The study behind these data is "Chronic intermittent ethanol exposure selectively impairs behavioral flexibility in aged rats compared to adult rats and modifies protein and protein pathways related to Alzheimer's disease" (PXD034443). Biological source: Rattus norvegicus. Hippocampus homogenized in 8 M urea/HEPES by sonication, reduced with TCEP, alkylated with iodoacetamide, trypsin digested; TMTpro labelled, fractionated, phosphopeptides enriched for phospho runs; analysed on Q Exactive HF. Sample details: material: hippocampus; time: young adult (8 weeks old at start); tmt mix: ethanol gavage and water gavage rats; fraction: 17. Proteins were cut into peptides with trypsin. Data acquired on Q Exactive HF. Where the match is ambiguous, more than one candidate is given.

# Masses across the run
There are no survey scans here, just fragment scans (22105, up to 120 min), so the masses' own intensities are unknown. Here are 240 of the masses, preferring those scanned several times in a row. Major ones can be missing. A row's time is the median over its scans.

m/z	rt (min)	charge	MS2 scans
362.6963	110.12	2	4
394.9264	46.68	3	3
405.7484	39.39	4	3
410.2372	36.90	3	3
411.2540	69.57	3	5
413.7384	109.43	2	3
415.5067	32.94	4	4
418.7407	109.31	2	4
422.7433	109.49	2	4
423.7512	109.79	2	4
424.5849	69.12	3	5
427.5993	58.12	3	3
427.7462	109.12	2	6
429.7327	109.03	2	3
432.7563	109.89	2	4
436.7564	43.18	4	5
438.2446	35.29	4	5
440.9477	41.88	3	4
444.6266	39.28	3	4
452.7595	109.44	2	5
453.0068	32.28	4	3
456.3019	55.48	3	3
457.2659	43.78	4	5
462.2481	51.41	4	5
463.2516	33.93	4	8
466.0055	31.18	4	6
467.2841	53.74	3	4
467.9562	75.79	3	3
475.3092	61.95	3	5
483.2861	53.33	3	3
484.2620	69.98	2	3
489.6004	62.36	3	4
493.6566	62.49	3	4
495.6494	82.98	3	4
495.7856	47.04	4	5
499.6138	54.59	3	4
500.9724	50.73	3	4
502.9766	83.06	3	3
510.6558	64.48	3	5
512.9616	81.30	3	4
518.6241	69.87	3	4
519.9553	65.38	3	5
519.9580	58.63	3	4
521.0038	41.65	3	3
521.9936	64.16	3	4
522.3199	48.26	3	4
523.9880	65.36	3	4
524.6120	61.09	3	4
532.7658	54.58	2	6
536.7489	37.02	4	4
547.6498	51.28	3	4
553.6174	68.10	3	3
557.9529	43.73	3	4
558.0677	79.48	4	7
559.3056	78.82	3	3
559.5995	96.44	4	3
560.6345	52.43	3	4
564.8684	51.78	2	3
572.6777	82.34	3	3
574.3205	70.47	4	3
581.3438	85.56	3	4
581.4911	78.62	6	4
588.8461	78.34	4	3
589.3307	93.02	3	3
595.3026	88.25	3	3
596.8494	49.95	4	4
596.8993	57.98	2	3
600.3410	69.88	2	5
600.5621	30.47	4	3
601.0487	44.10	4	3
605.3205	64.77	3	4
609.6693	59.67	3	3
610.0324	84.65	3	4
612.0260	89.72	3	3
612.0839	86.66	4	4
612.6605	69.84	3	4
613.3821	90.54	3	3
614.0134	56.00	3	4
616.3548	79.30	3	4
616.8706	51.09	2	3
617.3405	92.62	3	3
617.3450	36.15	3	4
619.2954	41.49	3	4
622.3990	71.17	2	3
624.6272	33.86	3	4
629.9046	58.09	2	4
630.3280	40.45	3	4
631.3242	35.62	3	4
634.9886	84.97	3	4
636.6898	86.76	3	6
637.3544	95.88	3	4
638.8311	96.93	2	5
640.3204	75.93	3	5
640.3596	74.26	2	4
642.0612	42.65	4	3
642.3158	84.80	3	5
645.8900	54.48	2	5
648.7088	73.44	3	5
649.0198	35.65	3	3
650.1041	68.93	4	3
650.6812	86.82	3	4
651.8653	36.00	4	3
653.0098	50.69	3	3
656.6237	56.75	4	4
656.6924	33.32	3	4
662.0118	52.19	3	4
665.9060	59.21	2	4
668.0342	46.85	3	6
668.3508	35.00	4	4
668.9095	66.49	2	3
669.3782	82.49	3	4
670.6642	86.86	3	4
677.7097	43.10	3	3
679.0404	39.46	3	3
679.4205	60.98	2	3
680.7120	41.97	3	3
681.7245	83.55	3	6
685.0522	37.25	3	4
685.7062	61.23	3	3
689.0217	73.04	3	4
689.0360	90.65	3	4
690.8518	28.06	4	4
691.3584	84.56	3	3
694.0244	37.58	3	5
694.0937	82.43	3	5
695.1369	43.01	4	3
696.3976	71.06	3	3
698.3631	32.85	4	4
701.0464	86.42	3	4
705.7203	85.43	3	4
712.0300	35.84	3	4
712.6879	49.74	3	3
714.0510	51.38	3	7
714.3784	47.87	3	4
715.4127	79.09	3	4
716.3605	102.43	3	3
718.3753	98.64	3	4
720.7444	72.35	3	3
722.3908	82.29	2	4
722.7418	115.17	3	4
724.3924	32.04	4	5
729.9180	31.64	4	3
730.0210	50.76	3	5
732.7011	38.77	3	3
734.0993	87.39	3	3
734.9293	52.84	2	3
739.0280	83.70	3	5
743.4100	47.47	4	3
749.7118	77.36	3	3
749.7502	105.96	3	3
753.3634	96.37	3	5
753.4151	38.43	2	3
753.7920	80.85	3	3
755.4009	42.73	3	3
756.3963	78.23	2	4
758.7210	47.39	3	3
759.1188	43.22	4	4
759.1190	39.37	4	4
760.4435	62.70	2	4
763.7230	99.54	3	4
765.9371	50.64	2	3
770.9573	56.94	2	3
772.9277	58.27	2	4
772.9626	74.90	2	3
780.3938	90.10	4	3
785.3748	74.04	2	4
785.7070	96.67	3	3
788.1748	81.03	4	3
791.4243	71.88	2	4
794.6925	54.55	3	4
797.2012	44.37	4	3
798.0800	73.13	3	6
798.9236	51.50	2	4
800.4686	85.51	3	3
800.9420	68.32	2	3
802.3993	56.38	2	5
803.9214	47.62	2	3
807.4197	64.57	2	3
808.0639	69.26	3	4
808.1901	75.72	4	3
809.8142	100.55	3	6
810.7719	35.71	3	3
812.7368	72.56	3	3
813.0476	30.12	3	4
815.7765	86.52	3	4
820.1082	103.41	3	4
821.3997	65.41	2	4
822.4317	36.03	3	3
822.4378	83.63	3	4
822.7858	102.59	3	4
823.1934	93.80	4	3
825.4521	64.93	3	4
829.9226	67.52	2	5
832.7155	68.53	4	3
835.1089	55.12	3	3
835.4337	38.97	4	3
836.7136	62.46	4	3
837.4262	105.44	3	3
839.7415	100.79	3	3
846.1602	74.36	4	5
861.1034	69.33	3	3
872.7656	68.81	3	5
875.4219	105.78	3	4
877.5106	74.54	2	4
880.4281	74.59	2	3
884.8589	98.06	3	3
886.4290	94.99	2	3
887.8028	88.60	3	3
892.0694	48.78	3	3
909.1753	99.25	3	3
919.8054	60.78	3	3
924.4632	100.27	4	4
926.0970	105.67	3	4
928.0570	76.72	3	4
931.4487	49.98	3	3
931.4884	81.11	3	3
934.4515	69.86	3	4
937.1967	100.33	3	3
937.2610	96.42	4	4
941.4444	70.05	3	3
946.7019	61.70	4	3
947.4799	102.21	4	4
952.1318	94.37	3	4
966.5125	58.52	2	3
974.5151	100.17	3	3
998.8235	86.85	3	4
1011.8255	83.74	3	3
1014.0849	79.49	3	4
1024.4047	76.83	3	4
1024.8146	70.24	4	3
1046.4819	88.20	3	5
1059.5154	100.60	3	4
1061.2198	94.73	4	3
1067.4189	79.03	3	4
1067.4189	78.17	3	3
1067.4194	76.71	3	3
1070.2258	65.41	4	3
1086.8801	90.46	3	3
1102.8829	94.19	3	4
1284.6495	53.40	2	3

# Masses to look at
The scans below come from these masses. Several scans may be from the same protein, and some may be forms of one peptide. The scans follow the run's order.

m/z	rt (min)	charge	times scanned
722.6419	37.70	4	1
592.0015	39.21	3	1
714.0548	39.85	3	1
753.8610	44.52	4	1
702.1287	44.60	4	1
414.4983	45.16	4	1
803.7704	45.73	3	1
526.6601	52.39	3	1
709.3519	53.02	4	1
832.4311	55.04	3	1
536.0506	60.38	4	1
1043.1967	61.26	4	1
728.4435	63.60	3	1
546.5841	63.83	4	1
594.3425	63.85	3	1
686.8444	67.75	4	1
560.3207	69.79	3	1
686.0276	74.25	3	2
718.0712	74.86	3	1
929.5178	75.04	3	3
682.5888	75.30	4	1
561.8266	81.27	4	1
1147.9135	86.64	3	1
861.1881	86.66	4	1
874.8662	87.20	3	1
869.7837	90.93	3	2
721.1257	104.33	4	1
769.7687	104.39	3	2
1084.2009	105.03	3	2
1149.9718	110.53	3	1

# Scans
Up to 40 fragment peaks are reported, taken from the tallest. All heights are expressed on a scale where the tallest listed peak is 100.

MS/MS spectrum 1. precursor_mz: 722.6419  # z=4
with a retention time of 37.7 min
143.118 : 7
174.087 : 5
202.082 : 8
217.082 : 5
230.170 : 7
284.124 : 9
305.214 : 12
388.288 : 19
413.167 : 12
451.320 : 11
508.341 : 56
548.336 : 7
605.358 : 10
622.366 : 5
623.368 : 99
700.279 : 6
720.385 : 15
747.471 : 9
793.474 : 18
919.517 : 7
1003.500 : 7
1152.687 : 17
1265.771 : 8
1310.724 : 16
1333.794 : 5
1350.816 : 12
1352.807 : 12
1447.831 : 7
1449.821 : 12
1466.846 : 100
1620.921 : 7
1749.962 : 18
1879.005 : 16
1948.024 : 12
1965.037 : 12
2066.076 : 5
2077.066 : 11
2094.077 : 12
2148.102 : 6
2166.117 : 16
Peak assignments: 451.320 y1; 508.341 y2; 623.368 y3; 793.474 y5; 202.082 b2; 747.471 b4; 919.517 b6; 1466.846 b8; 1620.921 b10; 1749.962 b11; 1879.005 b12; 2166.117 b15; 605.358 y3-H2O; 1449.821 b8-NH3; 1948.024 b13-H2O; 2077.066 b14-H2O; 2148.102 b15-H2O; 174.087 a2; 217.082 int(ES); 284.124 int(PGE); 413.167 int(PGEE); 548.336 int(DK(+304.21)); 720.385 int(GDK(+304.21)D); 305.214 tag ion
Suggested sequence: NSLK(+304.21)GDK(+304.21)DPGEESEAVDGK(+304.21) 0.99
Source protein: HECT domain E3 ubiquitin protein ligase 4 (Hectd4, A0A8I5ZZM0)

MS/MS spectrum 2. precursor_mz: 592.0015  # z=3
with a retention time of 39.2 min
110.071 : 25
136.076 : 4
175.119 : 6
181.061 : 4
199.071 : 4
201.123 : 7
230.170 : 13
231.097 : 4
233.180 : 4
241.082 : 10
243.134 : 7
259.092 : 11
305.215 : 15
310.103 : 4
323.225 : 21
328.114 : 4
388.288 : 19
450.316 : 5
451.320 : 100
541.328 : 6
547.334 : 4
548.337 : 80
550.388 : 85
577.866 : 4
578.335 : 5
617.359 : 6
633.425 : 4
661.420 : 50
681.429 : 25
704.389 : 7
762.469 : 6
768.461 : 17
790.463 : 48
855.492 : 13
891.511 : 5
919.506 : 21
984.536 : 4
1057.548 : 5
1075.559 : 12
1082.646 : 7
Peak assignments: 451.320 y1; 550.388 y2; 681.429 y3; 768.461 y4; 855.492 y5; 984.536 y6; 548.337 b2; 661.420 b3; 790.463 b4; 919.506 b5; 1075.559 b7-H2O; 633.425 a3; 762.469 a4; 891.511 a5; 231.097 int(EE-CO); 241.082 int(EE-H2O); 243.134 int(IE); 259.092 int(EE); 305.215 tag ion
Suggested sequence: K(+304.21)DIEESSMVK(+304.21) 0.98
Source protein: Neurofilament medium polypeptide (Nefm, P12839)

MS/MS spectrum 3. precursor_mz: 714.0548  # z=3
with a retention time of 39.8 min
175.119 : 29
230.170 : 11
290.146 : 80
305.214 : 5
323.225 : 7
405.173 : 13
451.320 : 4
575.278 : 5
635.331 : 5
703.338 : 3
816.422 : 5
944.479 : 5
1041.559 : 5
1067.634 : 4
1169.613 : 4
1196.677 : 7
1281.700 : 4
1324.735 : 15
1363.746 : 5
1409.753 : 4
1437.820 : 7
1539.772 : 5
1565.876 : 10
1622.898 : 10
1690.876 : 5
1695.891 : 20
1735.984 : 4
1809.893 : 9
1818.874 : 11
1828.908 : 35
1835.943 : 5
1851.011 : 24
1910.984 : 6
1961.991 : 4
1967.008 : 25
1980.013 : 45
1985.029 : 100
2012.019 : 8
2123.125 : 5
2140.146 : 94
Peak assignments: 175.119 y1; 290.146 y2; 405.173 y3; 575.278 y5; 703.338 y6; 816.422 y7; 944.479 y8; 635.331 b3; 1067.634 b4; 1196.677 b5; 1324.735 b6; 1437.820 b7; 1565.876 b8; 1622.898 b9; 1735.984 b10; 1851.011 b11; 2140.146 precursor; 305.214 tag ion
Suggested sequence: (+304.21)-SNEK(+304.21)EQLQGLN(+0.98)DR 0.99
Source protein: Neurofilament medium polypeptide (Nefm, P12839)

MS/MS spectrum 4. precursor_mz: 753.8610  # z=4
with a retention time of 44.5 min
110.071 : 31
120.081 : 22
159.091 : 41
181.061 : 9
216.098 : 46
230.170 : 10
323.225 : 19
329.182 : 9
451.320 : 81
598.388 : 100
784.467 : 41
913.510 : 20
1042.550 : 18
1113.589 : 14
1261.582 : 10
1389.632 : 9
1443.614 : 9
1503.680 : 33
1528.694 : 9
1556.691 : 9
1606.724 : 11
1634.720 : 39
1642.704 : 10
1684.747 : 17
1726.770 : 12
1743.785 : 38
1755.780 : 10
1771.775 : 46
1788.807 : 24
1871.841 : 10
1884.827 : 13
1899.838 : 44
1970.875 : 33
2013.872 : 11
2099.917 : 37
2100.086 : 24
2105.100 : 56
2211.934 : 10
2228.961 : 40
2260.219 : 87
Peak assignments: 451.320 y1; 598.388 y2; 784.467 y3; 913.510 y4; 1042.550 y5; 1113.589 y6; 1261.582 b8; 1389.632 b9; 1503.680 b10; 1634.720 b11; 1771.775 b12; 1899.838 b13; 1970.875 b14; 2099.917 b15; 2228.961 b16; 2211.934 b16-NH3; 1606.724 a11; 1743.785 a12; 1871.841 a13; 110.071 Imm-H; 120.081 Imm-F; 159.091 Imm-W
Suggested sequence: (+304.21)-SQLEC(+57.02)HSDQNMHQAEEWFK(+304.21) 0.99
Source protein: Neurofilament medium polypeptide (Nefm, P12839)

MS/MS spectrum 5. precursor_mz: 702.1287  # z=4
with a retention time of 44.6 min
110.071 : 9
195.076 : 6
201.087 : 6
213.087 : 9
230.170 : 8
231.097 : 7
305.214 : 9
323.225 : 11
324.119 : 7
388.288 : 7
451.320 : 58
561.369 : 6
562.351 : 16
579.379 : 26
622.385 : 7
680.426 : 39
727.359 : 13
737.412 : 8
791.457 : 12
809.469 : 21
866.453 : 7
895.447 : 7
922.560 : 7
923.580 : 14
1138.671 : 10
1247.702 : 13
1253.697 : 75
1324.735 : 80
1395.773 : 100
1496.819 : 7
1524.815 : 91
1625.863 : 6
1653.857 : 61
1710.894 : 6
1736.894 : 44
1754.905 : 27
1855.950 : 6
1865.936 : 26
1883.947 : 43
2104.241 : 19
Peak assignments: 451.320 y1; 579.379 y2; 680.426 y3; 809.469 y4; 922.560 y5; 923.580 b3; 1138.671 b5; 1253.697 b6; 1324.735 b7; 1395.773 b8; 1524.815 b9; 1653.857 b10; 1754.905 b11; 1883.947 b12; 561.369 y2-H2O; 562.351 y2-NH3; 791.457 y4-H2O; 1736.894 b11-H2O; 1865.936 b12-H2O; 1496.819 a9; 1625.863 a10; 1855.950 a12; 201.087 int(AE); 213.087 int(ET-H2O); 231.097 int(ET); 305.214 tag ion
Suggested sequence: (+304.21)-K(+304.21)ADSQN(+0.98)AAEETELETQK(+304.21) 0.95
Source protein: WD repeat-containing protein 44 (Wdr44, Q9R037)

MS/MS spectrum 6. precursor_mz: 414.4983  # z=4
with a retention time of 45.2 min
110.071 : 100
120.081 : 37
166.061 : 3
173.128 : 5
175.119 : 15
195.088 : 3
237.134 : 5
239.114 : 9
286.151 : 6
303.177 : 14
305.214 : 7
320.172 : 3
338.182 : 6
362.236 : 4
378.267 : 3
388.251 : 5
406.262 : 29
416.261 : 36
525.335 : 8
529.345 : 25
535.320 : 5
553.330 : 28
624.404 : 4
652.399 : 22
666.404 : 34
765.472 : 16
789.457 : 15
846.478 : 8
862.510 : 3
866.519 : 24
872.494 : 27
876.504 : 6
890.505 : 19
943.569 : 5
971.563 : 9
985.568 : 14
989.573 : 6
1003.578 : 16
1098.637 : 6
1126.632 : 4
Peak assignments: 175.119 y1; 303.177 y2; 416.261 y3; 529.345 y4; 666.404 y5; 765.472 y6; 866.519 y7; 1003.578 y8; 406.262 b1; 553.330 b2; 652.399 b3; 789.457 b4; 890.505 b5; 989.573 b6; 1126.632 b7; 286.151 y2-NH3; 985.568 y8-H2O; 535.320 b2-H2O; 872.494 b5-H2O; 971.563 b6-H2O; 378.267 a1; 525.335 a2; 624.404 a3; 862.510 a5; 1098.637 a7; 237.134 int(VH); 239.114 int(HT); 320.172 int(VHT-H2O); 338.182 int(VHT); 110.071 Imm-H; 120.081 Imm-F; 305.214 tag ion
Suggested sequence: (+304.21)-TFVHTVHLLQR 0.99
Source protein: HECT domain E3 ubiquitin protein ligase 4 (Hectd4, A0A8I5ZZM0)

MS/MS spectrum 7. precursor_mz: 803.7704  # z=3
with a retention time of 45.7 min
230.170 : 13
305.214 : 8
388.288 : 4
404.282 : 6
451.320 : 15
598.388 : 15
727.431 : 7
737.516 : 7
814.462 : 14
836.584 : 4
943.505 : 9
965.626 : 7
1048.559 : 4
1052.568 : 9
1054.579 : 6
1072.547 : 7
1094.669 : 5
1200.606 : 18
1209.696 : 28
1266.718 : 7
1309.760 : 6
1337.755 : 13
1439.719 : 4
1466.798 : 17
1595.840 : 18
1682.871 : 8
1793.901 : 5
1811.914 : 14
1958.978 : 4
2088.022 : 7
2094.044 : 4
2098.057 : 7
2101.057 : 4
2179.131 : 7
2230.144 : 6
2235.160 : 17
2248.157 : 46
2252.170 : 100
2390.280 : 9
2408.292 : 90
Peak assignments: 451.320 y1; 598.388 y2; 727.431 y3; 814.462 y4; 943.505 y5; 1072.547 y6; 1200.606 y8; 737.516 b1; 836.584 b2; 965.626 b3; 1094.669 b4; 1209.696 b5; 1266.718 b6; 1337.755 b7; 1466.798 b8; 1595.840 b9; 1682.871 b10; 1811.914 b11; 1958.978 b12; 1793.901 b11-H2O; 1309.760 a7; 305.214 tag ion
Suggested sequence: (+304.21)-K(+304.21)VEEDGAEESEFK(+304.21) 0.99
Source protein: Unc-79 homolog, NALCN channel complex subunit (Unc79, A0A8I5ZNV0)

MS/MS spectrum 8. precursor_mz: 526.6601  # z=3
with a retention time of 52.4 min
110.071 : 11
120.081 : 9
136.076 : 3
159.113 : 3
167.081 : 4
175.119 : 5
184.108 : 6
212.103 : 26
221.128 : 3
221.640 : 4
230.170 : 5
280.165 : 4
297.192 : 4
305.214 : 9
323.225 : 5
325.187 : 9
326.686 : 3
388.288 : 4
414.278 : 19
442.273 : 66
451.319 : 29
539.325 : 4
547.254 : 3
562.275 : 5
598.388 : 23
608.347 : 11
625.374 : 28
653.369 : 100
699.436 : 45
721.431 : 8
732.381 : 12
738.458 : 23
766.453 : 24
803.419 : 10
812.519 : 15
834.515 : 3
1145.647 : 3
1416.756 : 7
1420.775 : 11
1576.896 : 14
Peak assignments: 451.319 y1; 598.388 y2; 699.436 y3; 812.519 y4; 442.273 b1; 221.640 b1 2+; 539.325 b2; 653.369 b3; 766.453 b4; 414.278 a1; 625.374 a3; 738.458 a4; 184.108 int(PN-CO); 212.103 int(PN); 325.187 int(PNI); 110.071 Imm-H; 120.081 Imm-F; 305.214 tag ion
Suggested sequence: (+304.21)-HPNIITFK(+304.21) 0.99
Source protein: Mitogen-activated protein kinase kinase kinase 12 (Map3k12, Q63796)

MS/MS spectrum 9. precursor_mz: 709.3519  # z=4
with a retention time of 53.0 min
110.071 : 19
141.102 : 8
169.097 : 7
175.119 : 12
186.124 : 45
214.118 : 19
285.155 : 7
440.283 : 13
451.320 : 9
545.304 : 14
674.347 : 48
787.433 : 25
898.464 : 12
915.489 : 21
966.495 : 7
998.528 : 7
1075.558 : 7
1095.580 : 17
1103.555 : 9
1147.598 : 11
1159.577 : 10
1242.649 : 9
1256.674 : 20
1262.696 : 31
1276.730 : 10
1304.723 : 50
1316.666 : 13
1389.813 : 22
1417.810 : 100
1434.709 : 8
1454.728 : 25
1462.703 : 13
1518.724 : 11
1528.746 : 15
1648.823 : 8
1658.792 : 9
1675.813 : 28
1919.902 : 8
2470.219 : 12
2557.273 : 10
Peak assignments: 175.119 y1; 545.304 y4; 674.347 y5; 787.433 y6; 915.489 y7; 1159.577 y9; 1518.724 y12; 1316.666 b9; 1528.746 b11; 1675.813 b12; 1919.902 b14; 898.464 y7-NH3; 998.528 y8-CH4SO; 1095.580 y9-CH4SO; 1242.649 y10-CH4SO; 1454.728 y12-CH4SO; 1658.792 b12-NH3; 110.071 Imm-H
Suggested sequence: (+304.21)-NVAQYNANHPDFPM(+15.99)QIEQLER 0.90
Source protein: Cytoplasmic dynein 1 heavy chain 1 (Dync1h1, P38650)

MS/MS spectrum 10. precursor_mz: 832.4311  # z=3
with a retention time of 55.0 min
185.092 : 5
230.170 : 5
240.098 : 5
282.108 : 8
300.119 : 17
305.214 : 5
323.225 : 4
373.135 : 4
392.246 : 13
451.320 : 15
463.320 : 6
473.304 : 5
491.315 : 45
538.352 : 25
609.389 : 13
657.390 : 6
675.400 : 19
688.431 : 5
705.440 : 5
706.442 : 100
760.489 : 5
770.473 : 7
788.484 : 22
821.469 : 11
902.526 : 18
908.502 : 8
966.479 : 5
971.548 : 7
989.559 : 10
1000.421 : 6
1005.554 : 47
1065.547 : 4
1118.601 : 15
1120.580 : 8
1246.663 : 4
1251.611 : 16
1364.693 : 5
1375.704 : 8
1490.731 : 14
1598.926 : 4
Peak assignments: 451.320 y1; 538.352 y2; 609.389 y3; 706.442 y4; 821.469 y5; 908.502 y6; 1005.554 y7; 1120.580 y8; 392.246 b1; 491.315 b2; 675.400 b4; 788.484 b5; 902.526 b6; 989.559 b7; 1118.601 b8; 1246.663 b9; 1375.704 b10; 1490.731 b11; 688.431 y4-H2O; 473.304 b2-H2O; 657.390 b4-H2O; 770.473 b5-H2O; 971.548 b7-H2O; 463.320 a2; 760.489 a5; 185.092 int(PS); 282.108 int(DPS-H2O); 300.119 int(DPS); 373.135 int(QED); 305.214 tag ion
Suggested sequence: (+304.21)-SVPSLNSEQEDPSDPASK(+304.21) 0.99
Source protein: HECT domain E3 ubiquitin protein ligase 4 (Hectd4, A0A8I5ZZM0)

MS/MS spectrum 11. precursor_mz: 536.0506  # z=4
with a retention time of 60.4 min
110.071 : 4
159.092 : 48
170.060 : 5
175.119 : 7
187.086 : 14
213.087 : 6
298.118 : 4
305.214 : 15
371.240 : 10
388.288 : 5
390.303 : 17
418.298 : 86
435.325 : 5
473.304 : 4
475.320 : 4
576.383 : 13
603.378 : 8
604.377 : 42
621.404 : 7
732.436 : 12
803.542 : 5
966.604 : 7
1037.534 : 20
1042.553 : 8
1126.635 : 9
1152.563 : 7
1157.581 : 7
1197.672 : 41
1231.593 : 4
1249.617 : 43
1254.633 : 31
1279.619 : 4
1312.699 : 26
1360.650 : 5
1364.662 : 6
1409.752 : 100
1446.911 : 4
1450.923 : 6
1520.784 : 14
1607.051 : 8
Peak assignments: 175.119 y1; 371.240 y3; 803.542 y4; 966.604 y5; 1126.635 y6; 1197.672 y7; 1312.699 y8; 1409.752 y9; 418.298 b1; 604.377 b2; 732.436 b3; 1520.784 y10-NH3; 1157.581 b7-H2O; 390.303 a1; 576.383 a2; 213.087 int(PD); 159.092 Imm-W; 305.214 tag ion
Suggested sequence: (+304.21)-LWQPDAC(+57.02)YK(+304.21)PVR 0.99
Source protein: Anillin, actin binding protein (Anln, A0A8I6AE50)

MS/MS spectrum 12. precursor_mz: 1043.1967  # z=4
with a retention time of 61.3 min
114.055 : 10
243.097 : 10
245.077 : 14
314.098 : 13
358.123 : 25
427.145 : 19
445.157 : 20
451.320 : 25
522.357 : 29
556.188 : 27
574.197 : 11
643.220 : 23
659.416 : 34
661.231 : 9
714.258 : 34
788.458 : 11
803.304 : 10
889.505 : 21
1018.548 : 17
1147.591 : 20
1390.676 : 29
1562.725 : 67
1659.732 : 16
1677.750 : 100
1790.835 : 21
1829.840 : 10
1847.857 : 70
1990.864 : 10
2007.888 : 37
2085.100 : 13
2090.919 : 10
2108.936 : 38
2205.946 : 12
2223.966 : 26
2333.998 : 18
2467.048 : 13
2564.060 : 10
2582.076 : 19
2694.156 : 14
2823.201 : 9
Peak assignments: 451.320 y1; 522.357 y2; 659.416 y3; 788.458 y4; 889.505 y5; 1018.548 y6; 1147.591 y7; 1390.676 y9; 1562.725 y11; 1677.750 y12; 1790.835 y13; 1847.857 y14; 2007.888 y15; 2108.936 y16; 2223.966 y17; 2467.048 y19; 2582.076 y20; 114.055 b1; 243.097 b2; 358.123 b3; 445.157 b4; 574.197 b5; 661.231 b6; 803.304 b8; 1659.732 y12-H2O; 1829.840 y14-H2O; 1990.864 y15-NH3; 2090.919 y16-H2O; 2205.946 y17-H2O; 2333.998 y18-H2O; 2564.060 y20-H2O; 427.145 b4-H2O; 556.188 b5-H2O; 643.220 b6-H2O; 714.258 b7-H2O; 245.077 int(ED)
Suggested sequence: (+42.01)-AEDSESAASQQSLELDDQDTC(+57.02)GIDGDNEEETEHAK(+304.21) 0.99
Source protein: Glycylpeptide N-tetradecanoyltransferase (Nmt2, A0A8I5ZLL5)

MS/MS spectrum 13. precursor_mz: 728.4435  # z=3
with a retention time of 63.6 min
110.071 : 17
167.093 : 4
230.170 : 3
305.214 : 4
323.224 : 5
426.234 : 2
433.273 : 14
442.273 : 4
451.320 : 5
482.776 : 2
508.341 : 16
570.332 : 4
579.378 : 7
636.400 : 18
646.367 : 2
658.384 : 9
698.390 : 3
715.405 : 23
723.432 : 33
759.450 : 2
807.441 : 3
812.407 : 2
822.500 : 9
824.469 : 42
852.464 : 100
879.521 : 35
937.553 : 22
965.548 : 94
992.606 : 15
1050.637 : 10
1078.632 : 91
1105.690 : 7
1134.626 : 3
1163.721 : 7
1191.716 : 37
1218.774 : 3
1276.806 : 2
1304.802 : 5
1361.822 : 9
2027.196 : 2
Peak assignments: 451.320 y1; 508.341 y2; 579.378 y3; 636.400 y4; 723.432 y5; 822.500 y6; 879.521 y7; 992.606 y8; 1105.690 y9; 1218.774 y10; 433.273 b1; 658.384 b3; 715.405 b4; 852.464 b5; 965.548 b6; 1078.632 b7; 1191.716 b8; 1304.802 b9; 1361.822 b10; 824.469 a5; 937.553 a6; 1050.637 a7; 1163.721 a8; 1276.806 a9; 646.367 int(PQGHLL); 110.071 Imm-H; 305.214 tag ion
Suggested sequence: (+304.21)-QPQGHLLLIGVSGAGK(+304.21) 0.99
Source protein: Cytoplasmic dynein 1 heavy chain 1 (Dync1h1, P38650)

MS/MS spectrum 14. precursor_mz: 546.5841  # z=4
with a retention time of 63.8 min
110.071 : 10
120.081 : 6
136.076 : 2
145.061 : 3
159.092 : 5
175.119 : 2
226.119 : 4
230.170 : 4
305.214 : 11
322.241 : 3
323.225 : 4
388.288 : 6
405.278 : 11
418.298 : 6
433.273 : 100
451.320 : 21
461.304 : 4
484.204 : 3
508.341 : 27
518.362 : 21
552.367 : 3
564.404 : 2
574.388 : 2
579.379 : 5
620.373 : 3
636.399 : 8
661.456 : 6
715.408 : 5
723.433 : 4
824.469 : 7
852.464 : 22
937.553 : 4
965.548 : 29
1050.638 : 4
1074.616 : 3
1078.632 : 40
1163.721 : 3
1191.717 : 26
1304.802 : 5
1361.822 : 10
Same neutral mass as scan 13, in a different charge state and at about the same time. The peaks in common include that scan's b8, b9, b10, y1, y2, y3, y4 and y5.
Peak assignments: 451.320 y1; 508.341 y2; 579.379 y3; 636.399 y4; 723.433 y5; 433.273 b1; 715.408 b4; 852.464 b5; 965.548 b6; 1078.632 b7; 1191.717 b8; 1304.802 b9; 1361.822 b10; 405.278 a1; 824.469 a5; 937.553 a6; 1050.638 a7; 1163.721 a8; 145.061 int(SG); 226.119 int(PQ); 110.071 Imm-H; 305.214 tag ion
Suggested sequence: (+304.21)-QPQGHLLLIGVSGAGK(+304.21) 0.99
Source protein: Cytoplasmic dynein 1 heavy chain 1 (Dync1h1, P38650)

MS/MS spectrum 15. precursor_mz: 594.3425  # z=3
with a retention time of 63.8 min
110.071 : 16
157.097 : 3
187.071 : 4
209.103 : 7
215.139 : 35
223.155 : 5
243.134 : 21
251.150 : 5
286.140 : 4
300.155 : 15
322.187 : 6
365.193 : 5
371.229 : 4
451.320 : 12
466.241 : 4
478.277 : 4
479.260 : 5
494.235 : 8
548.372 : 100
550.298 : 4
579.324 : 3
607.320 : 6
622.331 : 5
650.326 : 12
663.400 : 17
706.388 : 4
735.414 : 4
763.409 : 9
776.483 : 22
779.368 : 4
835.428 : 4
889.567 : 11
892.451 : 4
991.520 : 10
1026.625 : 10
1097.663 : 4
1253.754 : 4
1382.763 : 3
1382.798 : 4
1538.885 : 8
Peak assignments: 451.320 y1; 548.372 y2; 663.400 y3; 776.483 y4; 889.567 y5; 1026.625 y6; 1097.663 y7; 1253.754 y9; 1382.798 y10; 1538.885 y12; 243.134 b2; 300.155 b3; 892.451 b9; 215.139 a2; 157.097 int(GV); 187.071 int(EG); 209.103 int(AH); 223.155 int(HI-CO); 251.150 int(HI); 286.140 int(EGV); 322.187 int(AHI); 365.193 int(GVAH); 479.260 int(HIID); 110.071 Imm-H
Suggested sequence: LEGVEGVAHIIDPK(+304.21) 0.99
Source protein: Cytoplasmic dynein 1 heavy chain 1 (Dync1h1, P38650)

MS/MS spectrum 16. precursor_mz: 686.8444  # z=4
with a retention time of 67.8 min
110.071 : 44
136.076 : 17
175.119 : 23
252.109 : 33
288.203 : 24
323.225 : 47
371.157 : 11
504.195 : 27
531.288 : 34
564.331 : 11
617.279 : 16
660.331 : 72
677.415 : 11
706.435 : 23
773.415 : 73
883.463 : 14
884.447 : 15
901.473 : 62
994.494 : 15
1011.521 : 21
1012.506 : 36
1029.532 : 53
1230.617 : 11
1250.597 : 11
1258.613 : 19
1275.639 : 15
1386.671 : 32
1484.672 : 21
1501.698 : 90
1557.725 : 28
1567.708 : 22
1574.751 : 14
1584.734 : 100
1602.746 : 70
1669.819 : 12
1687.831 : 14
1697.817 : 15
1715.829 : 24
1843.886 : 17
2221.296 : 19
Peak assignments: 175.119 y1; 288.203 y2; 531.288 y4; 660.331 y5; 773.415 y6; 901.473 y7; 1029.532 y8; 1258.613 b8; 1386.671 b9; 1501.698 b10; 1602.746 b11; 1715.829 b12; 1843.886 b13; 883.463 y7-H2O; 884.447 y7-NH3; 1011.521 y8-H2O; 1012.506 y8-NH3; 1484.672 b10-NH3; 1584.734 b11-H2O; 1697.817 b12-H2O; 1230.617 a8; 1574.751 a11; 1687.831 a12; 252.109 int(NH); 110.071 Imm-H; 136.076 Imm-Y
Suggested sequence: (+304.21)-HNHDLSSYQDTIQQLENELR 0.99
Source protein: Neurofilament medium polypeptide (Nefm, P12839)

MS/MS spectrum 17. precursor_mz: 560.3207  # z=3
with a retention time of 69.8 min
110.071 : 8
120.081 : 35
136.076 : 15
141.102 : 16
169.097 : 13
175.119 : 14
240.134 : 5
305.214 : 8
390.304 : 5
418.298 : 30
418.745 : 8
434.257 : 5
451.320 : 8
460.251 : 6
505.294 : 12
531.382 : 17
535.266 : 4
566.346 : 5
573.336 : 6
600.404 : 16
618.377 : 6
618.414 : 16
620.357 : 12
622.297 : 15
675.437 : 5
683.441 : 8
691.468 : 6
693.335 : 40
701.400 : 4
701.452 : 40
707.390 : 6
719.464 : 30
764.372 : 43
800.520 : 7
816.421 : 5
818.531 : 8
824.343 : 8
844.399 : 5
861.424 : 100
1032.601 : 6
Peak assignments: 175.119 y1; 535.266 y4; 622.297 y5; 693.335 y6; 764.372 y7; 861.424 y8; 418.298 b1; 531.382 b2; 618.414 b3; 719.464 b4; 818.531 b5; 844.399 y8-NH3; 600.404 b3-H2O; 701.452 b4-H2O; 800.520 b5-H2O; 390.304 a1; 691.468 a4; 141.102 int(PA-CO); 169.097 int(PA); 240.134 int(PAA); 305.214 tag ion
Suggested sequence: (+304.21)-LLSTVPAASSC(+57.02)LR 0.99
Source protein: HECT domain E3 ubiquitin protein ligase 4 (Hectd4, A0A8I5ZZM0)

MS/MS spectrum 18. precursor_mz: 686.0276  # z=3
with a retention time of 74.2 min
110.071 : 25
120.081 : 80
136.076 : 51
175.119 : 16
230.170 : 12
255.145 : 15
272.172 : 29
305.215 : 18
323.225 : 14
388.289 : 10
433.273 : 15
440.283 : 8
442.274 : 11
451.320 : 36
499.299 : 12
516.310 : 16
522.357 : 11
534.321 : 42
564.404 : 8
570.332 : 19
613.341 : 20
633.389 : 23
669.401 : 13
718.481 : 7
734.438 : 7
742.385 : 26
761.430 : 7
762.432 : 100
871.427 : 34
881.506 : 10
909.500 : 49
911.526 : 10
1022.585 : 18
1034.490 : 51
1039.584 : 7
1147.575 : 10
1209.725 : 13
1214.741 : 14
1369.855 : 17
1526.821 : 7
Peak assignments: 175.119 y1; 272.172 y2; 442.274 y4; 499.299 y5; 613.341 y6; 742.385 y7; 871.427 y8; 1034.490 y9; 1147.575 y10; 433.273 b1; 534.321 b2; 633.389 b3; 762.432 b4; 909.500 b5; 1022.585 b6; 255.145 y2-NH3; 516.310 b2-H2O; 734.438 a4; 881.506 a5; 120.081 Imm-F; 136.076 Imm-Y; 305.215 tag ion
Suggested sequence: (+304.21)-QTVEFLYEENGGIPR 0.99
Source protein: HECT domain E3 ubiquitin protein ligase 4 (Hectd4, A0A8I5ZZM0)

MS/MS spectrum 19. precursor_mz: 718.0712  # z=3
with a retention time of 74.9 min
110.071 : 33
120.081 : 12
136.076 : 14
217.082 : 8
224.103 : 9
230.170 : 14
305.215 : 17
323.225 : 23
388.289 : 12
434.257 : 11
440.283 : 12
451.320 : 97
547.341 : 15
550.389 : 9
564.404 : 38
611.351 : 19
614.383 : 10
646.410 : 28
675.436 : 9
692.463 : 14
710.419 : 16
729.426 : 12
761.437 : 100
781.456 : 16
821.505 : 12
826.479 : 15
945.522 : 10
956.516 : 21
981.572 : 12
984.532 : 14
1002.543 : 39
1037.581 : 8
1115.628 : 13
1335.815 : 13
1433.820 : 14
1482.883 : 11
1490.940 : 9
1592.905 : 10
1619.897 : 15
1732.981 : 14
Peak assignments: 451.320 y1; 564.404 y2; 692.463 y3; 821.505 y4; 1037.581 y6; 434.257 b1; 547.341 b2; 646.410 b3; 761.437 b4; 945.522 b6; 1002.543 b7; 1115.628 b8; 675.436 y3-NH3; 984.532 b7-H2O; 217.082 int(SE); 305.215 tag ion
Suggested sequence: (+304.21)-ELVDPSGLSEEQLK(+304.21) 0.99
Source protein: Band 4.1-like protein 4A (Epb41l4a, A0A0G2JW20)

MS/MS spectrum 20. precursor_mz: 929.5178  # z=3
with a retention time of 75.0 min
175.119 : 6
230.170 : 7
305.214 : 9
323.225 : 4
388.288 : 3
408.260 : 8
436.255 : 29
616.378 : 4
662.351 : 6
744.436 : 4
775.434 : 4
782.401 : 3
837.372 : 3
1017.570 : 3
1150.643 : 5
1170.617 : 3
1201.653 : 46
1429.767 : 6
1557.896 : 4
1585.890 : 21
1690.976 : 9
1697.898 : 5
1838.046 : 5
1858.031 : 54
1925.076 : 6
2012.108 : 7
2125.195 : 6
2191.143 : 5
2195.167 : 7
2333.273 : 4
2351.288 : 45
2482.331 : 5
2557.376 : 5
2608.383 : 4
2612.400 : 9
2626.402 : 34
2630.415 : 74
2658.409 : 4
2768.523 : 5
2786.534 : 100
Peak assignments: 175.119 y1; 616.378 y6; 744.436 y7; 1017.570 y10; 1201.653 y12; 1690.976 y14; 1838.046 y15; 1925.076 y16; 2012.108 y17; 2125.195 y18; 2351.288 y20; 436.255 b1; 662.351 b3; 775.434 b4; 1585.890 b9; 2333.273 y20-H2O; 2482.331 b19-NH3; 408.260 a1; 1557.896 a9; 2786.534 precursor; 305.214 tag ion
Suggested sequence: (+304.21)-MPELSSFGK(+304.21)PSSSVQGTGLIR 0.99
Source protein: Rho GTPase-activating protein 12 (Arhgap12, A0A8I6AN18)

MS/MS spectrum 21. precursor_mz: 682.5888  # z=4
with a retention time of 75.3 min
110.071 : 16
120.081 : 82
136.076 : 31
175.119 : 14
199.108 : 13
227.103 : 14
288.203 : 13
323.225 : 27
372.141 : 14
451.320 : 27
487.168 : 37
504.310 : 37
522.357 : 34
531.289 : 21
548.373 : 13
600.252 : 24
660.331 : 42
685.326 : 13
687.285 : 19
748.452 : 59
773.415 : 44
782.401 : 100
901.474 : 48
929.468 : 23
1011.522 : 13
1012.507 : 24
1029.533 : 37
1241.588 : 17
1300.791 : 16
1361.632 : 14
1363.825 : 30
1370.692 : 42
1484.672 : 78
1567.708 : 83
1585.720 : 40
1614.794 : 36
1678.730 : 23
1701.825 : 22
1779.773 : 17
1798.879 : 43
Relative to scan 16, this peptide measures about 17.02 Da lighter. Recurring here: scan 16's y1, y2, y4, y5, y6, y7 and y8. Moved by the same mass: scan 16's b8 to 1241.588, b10 to 1484.672, b11 to 1585.720.
Peak assignments: 175.119 y1; 288.203 y2; 531.289 y4; 660.331 y5; 773.415 y6; 901.474 y7; 1029.533 y8; 1241.588 b8; 685.326 b9 2+; 1484.672 b10; 1585.720 b11; 1011.522 y8-H2O; 1012.507 y8-NH3; 1567.708 b11-H2O; 110.071 Imm-H; 136.076 Imm-Y
Suggested sequence: (+304.21)-HN(-17.03)HDLSSYQDTIQQLENELR 0.55; (+304.21)-HNHDLSSYQ(-17.03)DTIQQLENELR 0.10
Source protein: Neurofilament medium polypeptide (Nefm, P12839), if the peptide is right

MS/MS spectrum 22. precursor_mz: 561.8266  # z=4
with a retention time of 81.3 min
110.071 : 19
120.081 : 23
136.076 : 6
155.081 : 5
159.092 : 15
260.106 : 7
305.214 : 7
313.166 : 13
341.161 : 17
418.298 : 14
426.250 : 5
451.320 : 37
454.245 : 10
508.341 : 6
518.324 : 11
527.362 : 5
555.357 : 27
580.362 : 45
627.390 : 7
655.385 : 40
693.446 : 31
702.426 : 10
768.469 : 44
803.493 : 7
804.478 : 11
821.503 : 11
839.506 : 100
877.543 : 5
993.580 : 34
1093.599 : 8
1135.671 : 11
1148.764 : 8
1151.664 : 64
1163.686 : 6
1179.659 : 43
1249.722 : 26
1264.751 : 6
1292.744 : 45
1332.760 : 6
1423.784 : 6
Peak assignments: 451.320 y1; 580.362 y2; 693.446 y3; 821.503 y4; 518.324 b2; 655.385 b3; 768.469 b4; 839.506 b5; 993.580 b7; 1179.659 b8; 1292.744 b9; 1423.784 b10; 803.493 y4-H2O; 804.478 y4-NH3; 627.390 a3; 1151.664 a8; 1264.751 a9; 155.081 int(PG); 260.106 int(MQ); 341.161 int(PGW); 454.245 int(PGWL); 110.071 Imm-H; 159.092 Imm-W; 305.214 tag ion
Suggested sequence: (+304.21)-NVHLAPGWLMQLEK(+304.21) 0.99
Source protein: Cytoplasmic dynein 1 heavy chain 1 (Dync1h1, P38650)

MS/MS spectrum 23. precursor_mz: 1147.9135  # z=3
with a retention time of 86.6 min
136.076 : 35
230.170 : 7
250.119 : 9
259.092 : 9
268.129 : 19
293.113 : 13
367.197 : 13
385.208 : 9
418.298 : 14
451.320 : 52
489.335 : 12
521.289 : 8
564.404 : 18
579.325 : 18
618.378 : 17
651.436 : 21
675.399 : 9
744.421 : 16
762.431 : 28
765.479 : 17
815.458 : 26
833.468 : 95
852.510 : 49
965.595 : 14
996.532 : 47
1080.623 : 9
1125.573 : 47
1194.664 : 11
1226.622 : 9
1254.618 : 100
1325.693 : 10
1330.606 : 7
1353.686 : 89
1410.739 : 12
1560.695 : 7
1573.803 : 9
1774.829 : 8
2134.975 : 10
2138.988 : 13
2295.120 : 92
Peak assignments: 451.320 y1; 564.404 y2; 651.436 y3; 765.479 y4; 852.510 y5; 965.595 y6; 1080.623 y7; 1194.664 y8; 1410.739 y10; 1573.803 y11; 418.298 b1; 489.335 b2; 618.378 b3; 675.399 b4; 762.431 b5; 833.468 b6; 996.532 b7; 1125.573 b8; 1254.618 b9; 1353.686 b10; 744.421 b5-H2O; 815.458 b6-H2O; 1226.622 a9; 1325.693 a10; 259.092 int(EE); 293.113 int(YE); 385.208 int(VPTS); 136.076 Imm-Y
Suggested sequence: (+304.21)-LAEGSAYEEVPTSVMYSENDISNSIK(+304.21) 0.99
Source protein: 1-phosphatidylinositol 4,5-bisphosphate phosphodiesterase gamma-1 (Plcg1, P10686)

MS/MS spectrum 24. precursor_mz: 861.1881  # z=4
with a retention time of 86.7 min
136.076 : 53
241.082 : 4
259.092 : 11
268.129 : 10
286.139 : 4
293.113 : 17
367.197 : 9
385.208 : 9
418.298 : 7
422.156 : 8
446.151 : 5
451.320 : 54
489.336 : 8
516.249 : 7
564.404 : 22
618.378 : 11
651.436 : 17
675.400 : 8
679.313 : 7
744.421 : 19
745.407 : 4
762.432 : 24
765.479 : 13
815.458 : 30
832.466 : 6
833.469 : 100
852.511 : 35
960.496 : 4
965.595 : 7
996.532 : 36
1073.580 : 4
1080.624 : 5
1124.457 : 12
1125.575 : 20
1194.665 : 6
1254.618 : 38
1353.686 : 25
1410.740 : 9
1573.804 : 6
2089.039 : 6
The same neutral mass as scan 23, in a different charge state and at about the same time. Shared peaks include scan 23's y3, y4, y5, y6, y7, y8, y10 and y11.
Peak assignments: 451.320 y1; 564.404 y2; 651.436 y3; 765.479 y4; 852.511 y5; 965.595 y6; 1080.624 y7; 1194.665 y8; 1410.740 y10; 1573.804 y11; 2089.039 y16; 418.298 b1; 489.336 b2; 618.378 b3; 675.400 b4; 762.432 b5; 833.469 b6; 996.532 b7; 1125.575 b8; 1254.618 b9; 1353.686 b10; 744.421 b5-H2O; 815.458 b6-H2O; 241.082 int(EE-H2O); 259.092 int(EE); 268.129 int(PTS-H2O); 286.139 int(PTS); 293.113 int(YE); 385.208 int(VPTS); 422.156 int(YEE); 446.151 int(SEND); 516.249 int(PTSVM); 679.313 int(PTSVMY); 136.076 Imm-Y
Suggested sequence: (+304.21)-LAEGSAYEEVPTSVMYSENDISNSIK(+304.21) 0.99
Source protein: 1-phosphatidylinositol 4,5-bisphosphate phosphodiesterase gamma-1 (Plcg1, P10686)

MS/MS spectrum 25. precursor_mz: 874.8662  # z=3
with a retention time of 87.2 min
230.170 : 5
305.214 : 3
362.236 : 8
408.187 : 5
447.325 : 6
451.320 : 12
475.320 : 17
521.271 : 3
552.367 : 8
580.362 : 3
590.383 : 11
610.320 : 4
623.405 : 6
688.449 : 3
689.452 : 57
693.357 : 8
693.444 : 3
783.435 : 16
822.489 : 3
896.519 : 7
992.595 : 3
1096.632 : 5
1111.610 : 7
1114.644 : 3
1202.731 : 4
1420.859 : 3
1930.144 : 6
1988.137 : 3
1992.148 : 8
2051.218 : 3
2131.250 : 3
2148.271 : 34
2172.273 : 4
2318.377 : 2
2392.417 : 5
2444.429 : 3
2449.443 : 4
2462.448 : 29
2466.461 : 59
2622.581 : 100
Peak assignments: 451.320 y1; 580.362 y2; 693.444 y3; 822.489 y4; 992.595 y6; 1202.731 y8; 2051.218 y16; 2148.271 y17; 362.236 b1; 475.320 b2; 1420.859 b11; 1930.144 b16; 2172.273 b18; 2131.250 y17-NH3; 447.325 a2; 2622.581 precursor; 305.214 tag ion
Suggested sequence: (+304.21)-GIPPLSLRPANPLGIEIEK(+304.21) 0.99
Source protein: Exocyst complex component 2 (Exoc2, O54921)
Likely co-fragmented peptide: (+304.21)-TLAVPPGSSIATLSQLC(+57.02)ATK(+304.21) [z=3] - 552.367 y2; 590.383 b3; 623.405 y3; 689.452 b4; 783.435 y4; 896.519 y5; 1111.610 y7; 1114.644 b9

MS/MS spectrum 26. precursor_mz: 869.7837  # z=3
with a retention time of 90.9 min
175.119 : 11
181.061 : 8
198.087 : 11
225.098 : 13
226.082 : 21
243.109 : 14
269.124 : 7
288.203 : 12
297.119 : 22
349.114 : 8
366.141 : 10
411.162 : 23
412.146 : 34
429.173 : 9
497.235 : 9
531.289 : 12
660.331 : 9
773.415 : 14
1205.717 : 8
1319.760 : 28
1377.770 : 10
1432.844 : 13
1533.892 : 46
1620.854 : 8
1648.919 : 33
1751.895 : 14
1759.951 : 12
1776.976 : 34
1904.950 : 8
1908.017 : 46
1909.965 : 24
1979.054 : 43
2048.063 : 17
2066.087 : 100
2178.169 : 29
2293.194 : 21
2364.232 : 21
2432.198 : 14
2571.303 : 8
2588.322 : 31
Peak assignments: 175.119 y1; 288.203 y2; 531.289 y4; 660.331 y5; 773.415 y6; 1205.717 y7; 1319.760 y8; 1432.844 y9; 1533.892 y10; 1648.919 y11; 1776.976 y12; 1908.017 y13; 1979.054 y14; 2066.087 y15; 243.109 b2; 429.173 b4; 1759.951 y12-NH3; 2048.063 y15-H2O; 225.098 b2-H2O; 226.082 b2-NH3; 297.119 b3-NH3; 411.162 b4-H2O; 412.146 b4-NH3
Suggested sequence: QNADISAMQDTINK(+304.21)LENELR 0.99
Source protein: Neurofilament light polypeptide (Nefl, P19527)

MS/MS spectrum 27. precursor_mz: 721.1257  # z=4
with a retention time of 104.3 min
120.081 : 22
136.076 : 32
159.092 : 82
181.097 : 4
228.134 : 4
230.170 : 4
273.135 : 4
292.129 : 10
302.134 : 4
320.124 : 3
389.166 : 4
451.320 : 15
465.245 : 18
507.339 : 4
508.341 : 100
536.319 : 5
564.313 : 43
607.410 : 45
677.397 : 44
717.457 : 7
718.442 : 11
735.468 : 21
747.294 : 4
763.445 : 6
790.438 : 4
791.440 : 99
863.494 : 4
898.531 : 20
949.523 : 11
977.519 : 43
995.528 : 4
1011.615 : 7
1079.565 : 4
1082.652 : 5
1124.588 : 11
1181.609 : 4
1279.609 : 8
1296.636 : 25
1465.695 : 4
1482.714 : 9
Peak assignments: 451.320 y1; 508.341 y2; 607.410 y3; 735.468 y4; 898.531 y5; 1011.615 y6; 1082.652 y7; 465.245 b1; 564.313 b2; 677.397 b3; 791.440 b4; 977.519 b5; 1124.588 b6; 1181.609 b7; 1296.636 b8; 1482.714 b9; 717.457 y4-H2O; 718.442 y4-NH3; 1279.609 b8-NH3; 1465.695 b9-NH3; 536.319 a2; 763.445 a4; 949.523 a5; 228.134 int(LN); 292.129 int(YQ); 302.134 int(TEA); 320.124 int(FGD); 389.166 int(STEA); 120.081 Imm-F; 136.076 Imm-Y; 159.092 Imm-W
Suggested sequence: (+304.21)-C(+57.02)VLNWFGDWSTEALYQVGK(+304.21) 0.99
Source protein: Cytoplasmic dynein 1 heavy chain 1 (Dync1h1, P38650)

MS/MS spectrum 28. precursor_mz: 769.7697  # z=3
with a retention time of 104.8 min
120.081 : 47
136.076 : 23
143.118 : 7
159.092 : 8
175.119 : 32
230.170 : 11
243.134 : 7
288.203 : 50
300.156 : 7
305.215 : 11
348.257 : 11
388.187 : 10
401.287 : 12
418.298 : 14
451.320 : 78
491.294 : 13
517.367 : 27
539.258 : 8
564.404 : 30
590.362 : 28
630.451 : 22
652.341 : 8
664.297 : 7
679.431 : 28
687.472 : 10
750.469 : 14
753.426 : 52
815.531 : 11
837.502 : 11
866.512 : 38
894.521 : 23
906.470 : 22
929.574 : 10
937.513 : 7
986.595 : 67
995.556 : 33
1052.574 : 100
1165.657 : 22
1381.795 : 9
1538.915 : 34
Peak assignments: 451.320 y1; 564.404 y2; 679.431 y3; 750.469 y4; 837.502 y5; 894.521 y6; 491.294 b1; 590.362 b2; 753.426 b3; 866.512 b4; 995.556 b5; 1052.574 b6; 1165.657 b7; 243.134 int(LE); 300.156 int(LEG); 120.081 Imm-F; 136.076 Imm-Y; 159.092 Imm-W; 305.215 tag ion
Suggested sequence: (+304.21)-WVYLEGIFTGSADIK(+304.21) 0.99
Source protein: Cytoplasmic dynein 1 heavy chain 1 (Dync1h1, P38650)

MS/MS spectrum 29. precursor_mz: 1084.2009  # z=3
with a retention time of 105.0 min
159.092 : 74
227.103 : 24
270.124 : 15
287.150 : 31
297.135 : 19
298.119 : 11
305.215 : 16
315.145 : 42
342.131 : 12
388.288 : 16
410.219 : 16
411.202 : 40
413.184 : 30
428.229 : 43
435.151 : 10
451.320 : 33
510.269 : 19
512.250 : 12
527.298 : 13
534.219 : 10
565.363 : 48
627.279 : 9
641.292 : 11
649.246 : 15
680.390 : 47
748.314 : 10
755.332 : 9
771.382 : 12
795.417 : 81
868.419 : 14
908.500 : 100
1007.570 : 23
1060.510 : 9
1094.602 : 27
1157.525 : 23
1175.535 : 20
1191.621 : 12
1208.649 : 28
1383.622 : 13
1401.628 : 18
Peak assignments: 451.320 y1; 565.363 y2; 680.390 y3; 795.417 y4; 908.500 y5; 1007.570 y6; 1094.602 y7; 1208.649 y8; 315.145 b2; 428.229 b3; 527.298 b4; 1060.510 b9; 1175.535 b10; 1401.628 b12; 1191.621 y8-NH3; 297.135 b2-H2O; 298.119 b2-NH3; 410.219 b3-H2O; 411.202 b3-NH3; 510.269 b4-NH3; 771.382 b6-H2O; 1157.525 b10-H2O; 1383.622 b12-H2O; 287.150 a2; 227.103 int(PE); 342.131 int(DPE); 413.184 int(PEW); 435.151 int(FDGD); 512.250 int(PEWV); 641.292 int(PEWVE); 755.332 int(PEWVEN); 159.092 Imm-W; 305.215 tag ion
Suggested sequence: QWIVFDGDVDPEWVENLNSVLDDNK(+304.21) 0.99
Source protein: Cytoplasmic dynein 1 heavy chain 1 (Dync1h1, P38650)

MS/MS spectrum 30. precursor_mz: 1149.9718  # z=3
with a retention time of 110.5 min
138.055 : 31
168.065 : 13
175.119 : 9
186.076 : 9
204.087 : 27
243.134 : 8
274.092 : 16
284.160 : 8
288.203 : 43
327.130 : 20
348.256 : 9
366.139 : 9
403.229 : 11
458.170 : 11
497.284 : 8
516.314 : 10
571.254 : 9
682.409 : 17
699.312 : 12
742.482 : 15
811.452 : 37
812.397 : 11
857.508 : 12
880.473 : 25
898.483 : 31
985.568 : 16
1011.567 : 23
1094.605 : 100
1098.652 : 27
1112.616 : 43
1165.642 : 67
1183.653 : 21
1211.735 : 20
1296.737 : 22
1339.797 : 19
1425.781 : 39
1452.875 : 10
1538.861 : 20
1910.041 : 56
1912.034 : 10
Peak assignments: 175.119 y1; 288.203 y2; 403.229 y3; 516.314 y4; 742.482 y6; 857.508 y7; 985.568 y8; 1098.652 y9; 1211.735 y10; 1339.797 y11; 1452.875 y12; 1910.041 y16; 682.409 b3; 811.452 b4; 898.483 b5; 1011.567 b6; 1112.616 b7; 1183.653 b8; 1296.737 b9; 1425.781 b10; 1538.861 b11; 880.473 b5-H2O; 1094.605 b7-H2O; 1165.642 b8-H2O; 243.134 int(LE); 327.130 int(PND); 458.170 int(PNDM); 571.254 int(PNDML); 699.312 int(PNDMLQ)
Suggested sequence: (+304.21)-LTYESLTALEIPNDMLQIIQDLILDLR 0.99
Source protein: Exocyst complex component 2 (Exoc2, O54921)

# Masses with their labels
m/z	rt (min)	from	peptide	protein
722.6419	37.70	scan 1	NSLK(+304.21)GDK(+304.21)DPGEESEAVDGK(+304.21)	Hectd4
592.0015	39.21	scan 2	K(+304.21)DIEESSMVK(+304.21)	Nefm
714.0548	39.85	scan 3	(+304.21)-SNEK(+304.21)EQLQGLN(+0.98)DR	Nefm
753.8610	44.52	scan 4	(+304.21)-SQLEC(+57.02)HSDQNMHQAEEWFK(+304.21)	Nefm
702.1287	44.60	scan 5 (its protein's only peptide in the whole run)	(+304.21)-K(+304.21)ADSQN(+0.98)AAEETELETQK(+304.21)	Wdr44 (rests on one peptide)
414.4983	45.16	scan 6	(+304.21)-TFVHTVHLLQR	Hectd4
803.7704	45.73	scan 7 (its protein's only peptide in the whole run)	(+304.21)-K(+304.21)VEEDGAEESEFK(+304.21)	Unc79 (rests on one peptide)
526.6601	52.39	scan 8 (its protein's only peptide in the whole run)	(+304.21)-HPNIITFK(+304.21)	Map3k12 (rests on one peptide)
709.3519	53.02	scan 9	(+304.21)-NVAQYNANHPDFPM(+15.99)QIEQLER	Dync1h1
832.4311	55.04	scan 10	(+304.21)-SVPSLNSEQEDPSDPASK(+304.21)	Hectd4
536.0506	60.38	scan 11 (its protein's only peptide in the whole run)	(+304.21)-LWQPDAC(+57.02)YK(+304.21)PVR	Anln (rests on one peptide)
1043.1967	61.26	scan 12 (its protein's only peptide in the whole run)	(+42.01)-AEDSESAASQQSLELDDQDTC(+57.02)GIDGDNEEETEHAK(+304.21)	Nmt2 (rests on one peptide)
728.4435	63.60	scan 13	(+304.21)-QPQGHLLLIGVSGAGK(+304.21)	Dync1h1
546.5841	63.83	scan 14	(+304.21)-QPQGHLLLIGVSGAGK(+304.21)	Dync1h1
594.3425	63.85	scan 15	LEGVEGVAHIIDPK(+304.21)	Dync1h1
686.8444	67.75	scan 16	(+304.21)-HNHDLSSYQDTIQQLENELR	Nefm
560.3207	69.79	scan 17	(+304.21)-LLSTVPAASSC(+57.02)LR	Hectd4
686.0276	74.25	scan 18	(+304.21)-QTVEFLYEENGGIPR	Hectd4
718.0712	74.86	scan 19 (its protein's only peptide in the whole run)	(+304.21)-ELVDPSGLSEEQLK(+304.21)	Epb41l4a (rests on one peptide)
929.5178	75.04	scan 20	(+304.21)-MPELSSFGK(+304.21)PSSSVQGTGLIR	Arhgap12
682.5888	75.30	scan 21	(+304.21)-HN(-17.03)HDLSSYQDTIQQLENELR (uncertain)	Nefm, if the peptide is right
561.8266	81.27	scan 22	(+304.21)-NVHLAPGWLMQLEK(+304.21)	Dync1h1
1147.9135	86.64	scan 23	(+304.21)-LAEGSAYEEVPTSVMYSENDISNSIK(+304.21)	Plcg1
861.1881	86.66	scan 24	(+304.21)-LAEGSAYEEVPTSVMYSENDISNSIK(+304.21)	Plcg1
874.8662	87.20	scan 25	(+304.21)-GIPPLSLRPANPLGIEIEK(+304.21)	Exoc2
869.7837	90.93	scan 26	QNADISAMQDTINK(+304.21)LENELR	Nefl
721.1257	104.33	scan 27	(+304.21)-C(+57.02)VLNWFGDWSTEALYQVGK(+304.21)	Dync1h1
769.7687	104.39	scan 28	(+304.21)-WVYLEGIFTGSADIK(+304.21)	Dync1h1
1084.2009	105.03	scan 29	QWIVFDGDVDPEWVENLNSVLDDNK(+304.21)	Dync1h1
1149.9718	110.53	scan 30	(+304.21)-LTYESLTALEIPNDMLQIIQDLILDLR	Exoc2

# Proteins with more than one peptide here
- Scans 1, 6, 10, 17 and 18: 5 peptides of HECT domain E3 ubiquitin protein ligase 4 (Hectd4, A0A8I5ZZM0). These scans cover residues 321-331, 952-964, 1965-1982, 2021-2039 and 2807-2821 of its 4506 residues.
- Scans 2, 3, 4 and 16: 4 peptides of Neurofilament medium polypeptide (Nefm, P12839). These scans cover residues 98-110, 207-216, 274-292 and 351-370 of its 846 residues. Scan 21 may belong here too.
- Scans 9, 13, 14, 15, 22, 27, 28 and 29: 7 peptides of Cytoplasmic dynein 1 heavy chain 1 (Dync1h1, P38650). These scans cover residues 1542-1556, 2242-2255, 2297-2321, 2466-2486, 2926-2941, 3087-3105 and 4096-4109 of its 4644 residues.
- Scans 25 and 30: 2 peptides of Exocyst complex component 2 (Exoc2, O54921). These scans cover residues 123-141 and 557-583 of its 924 residues.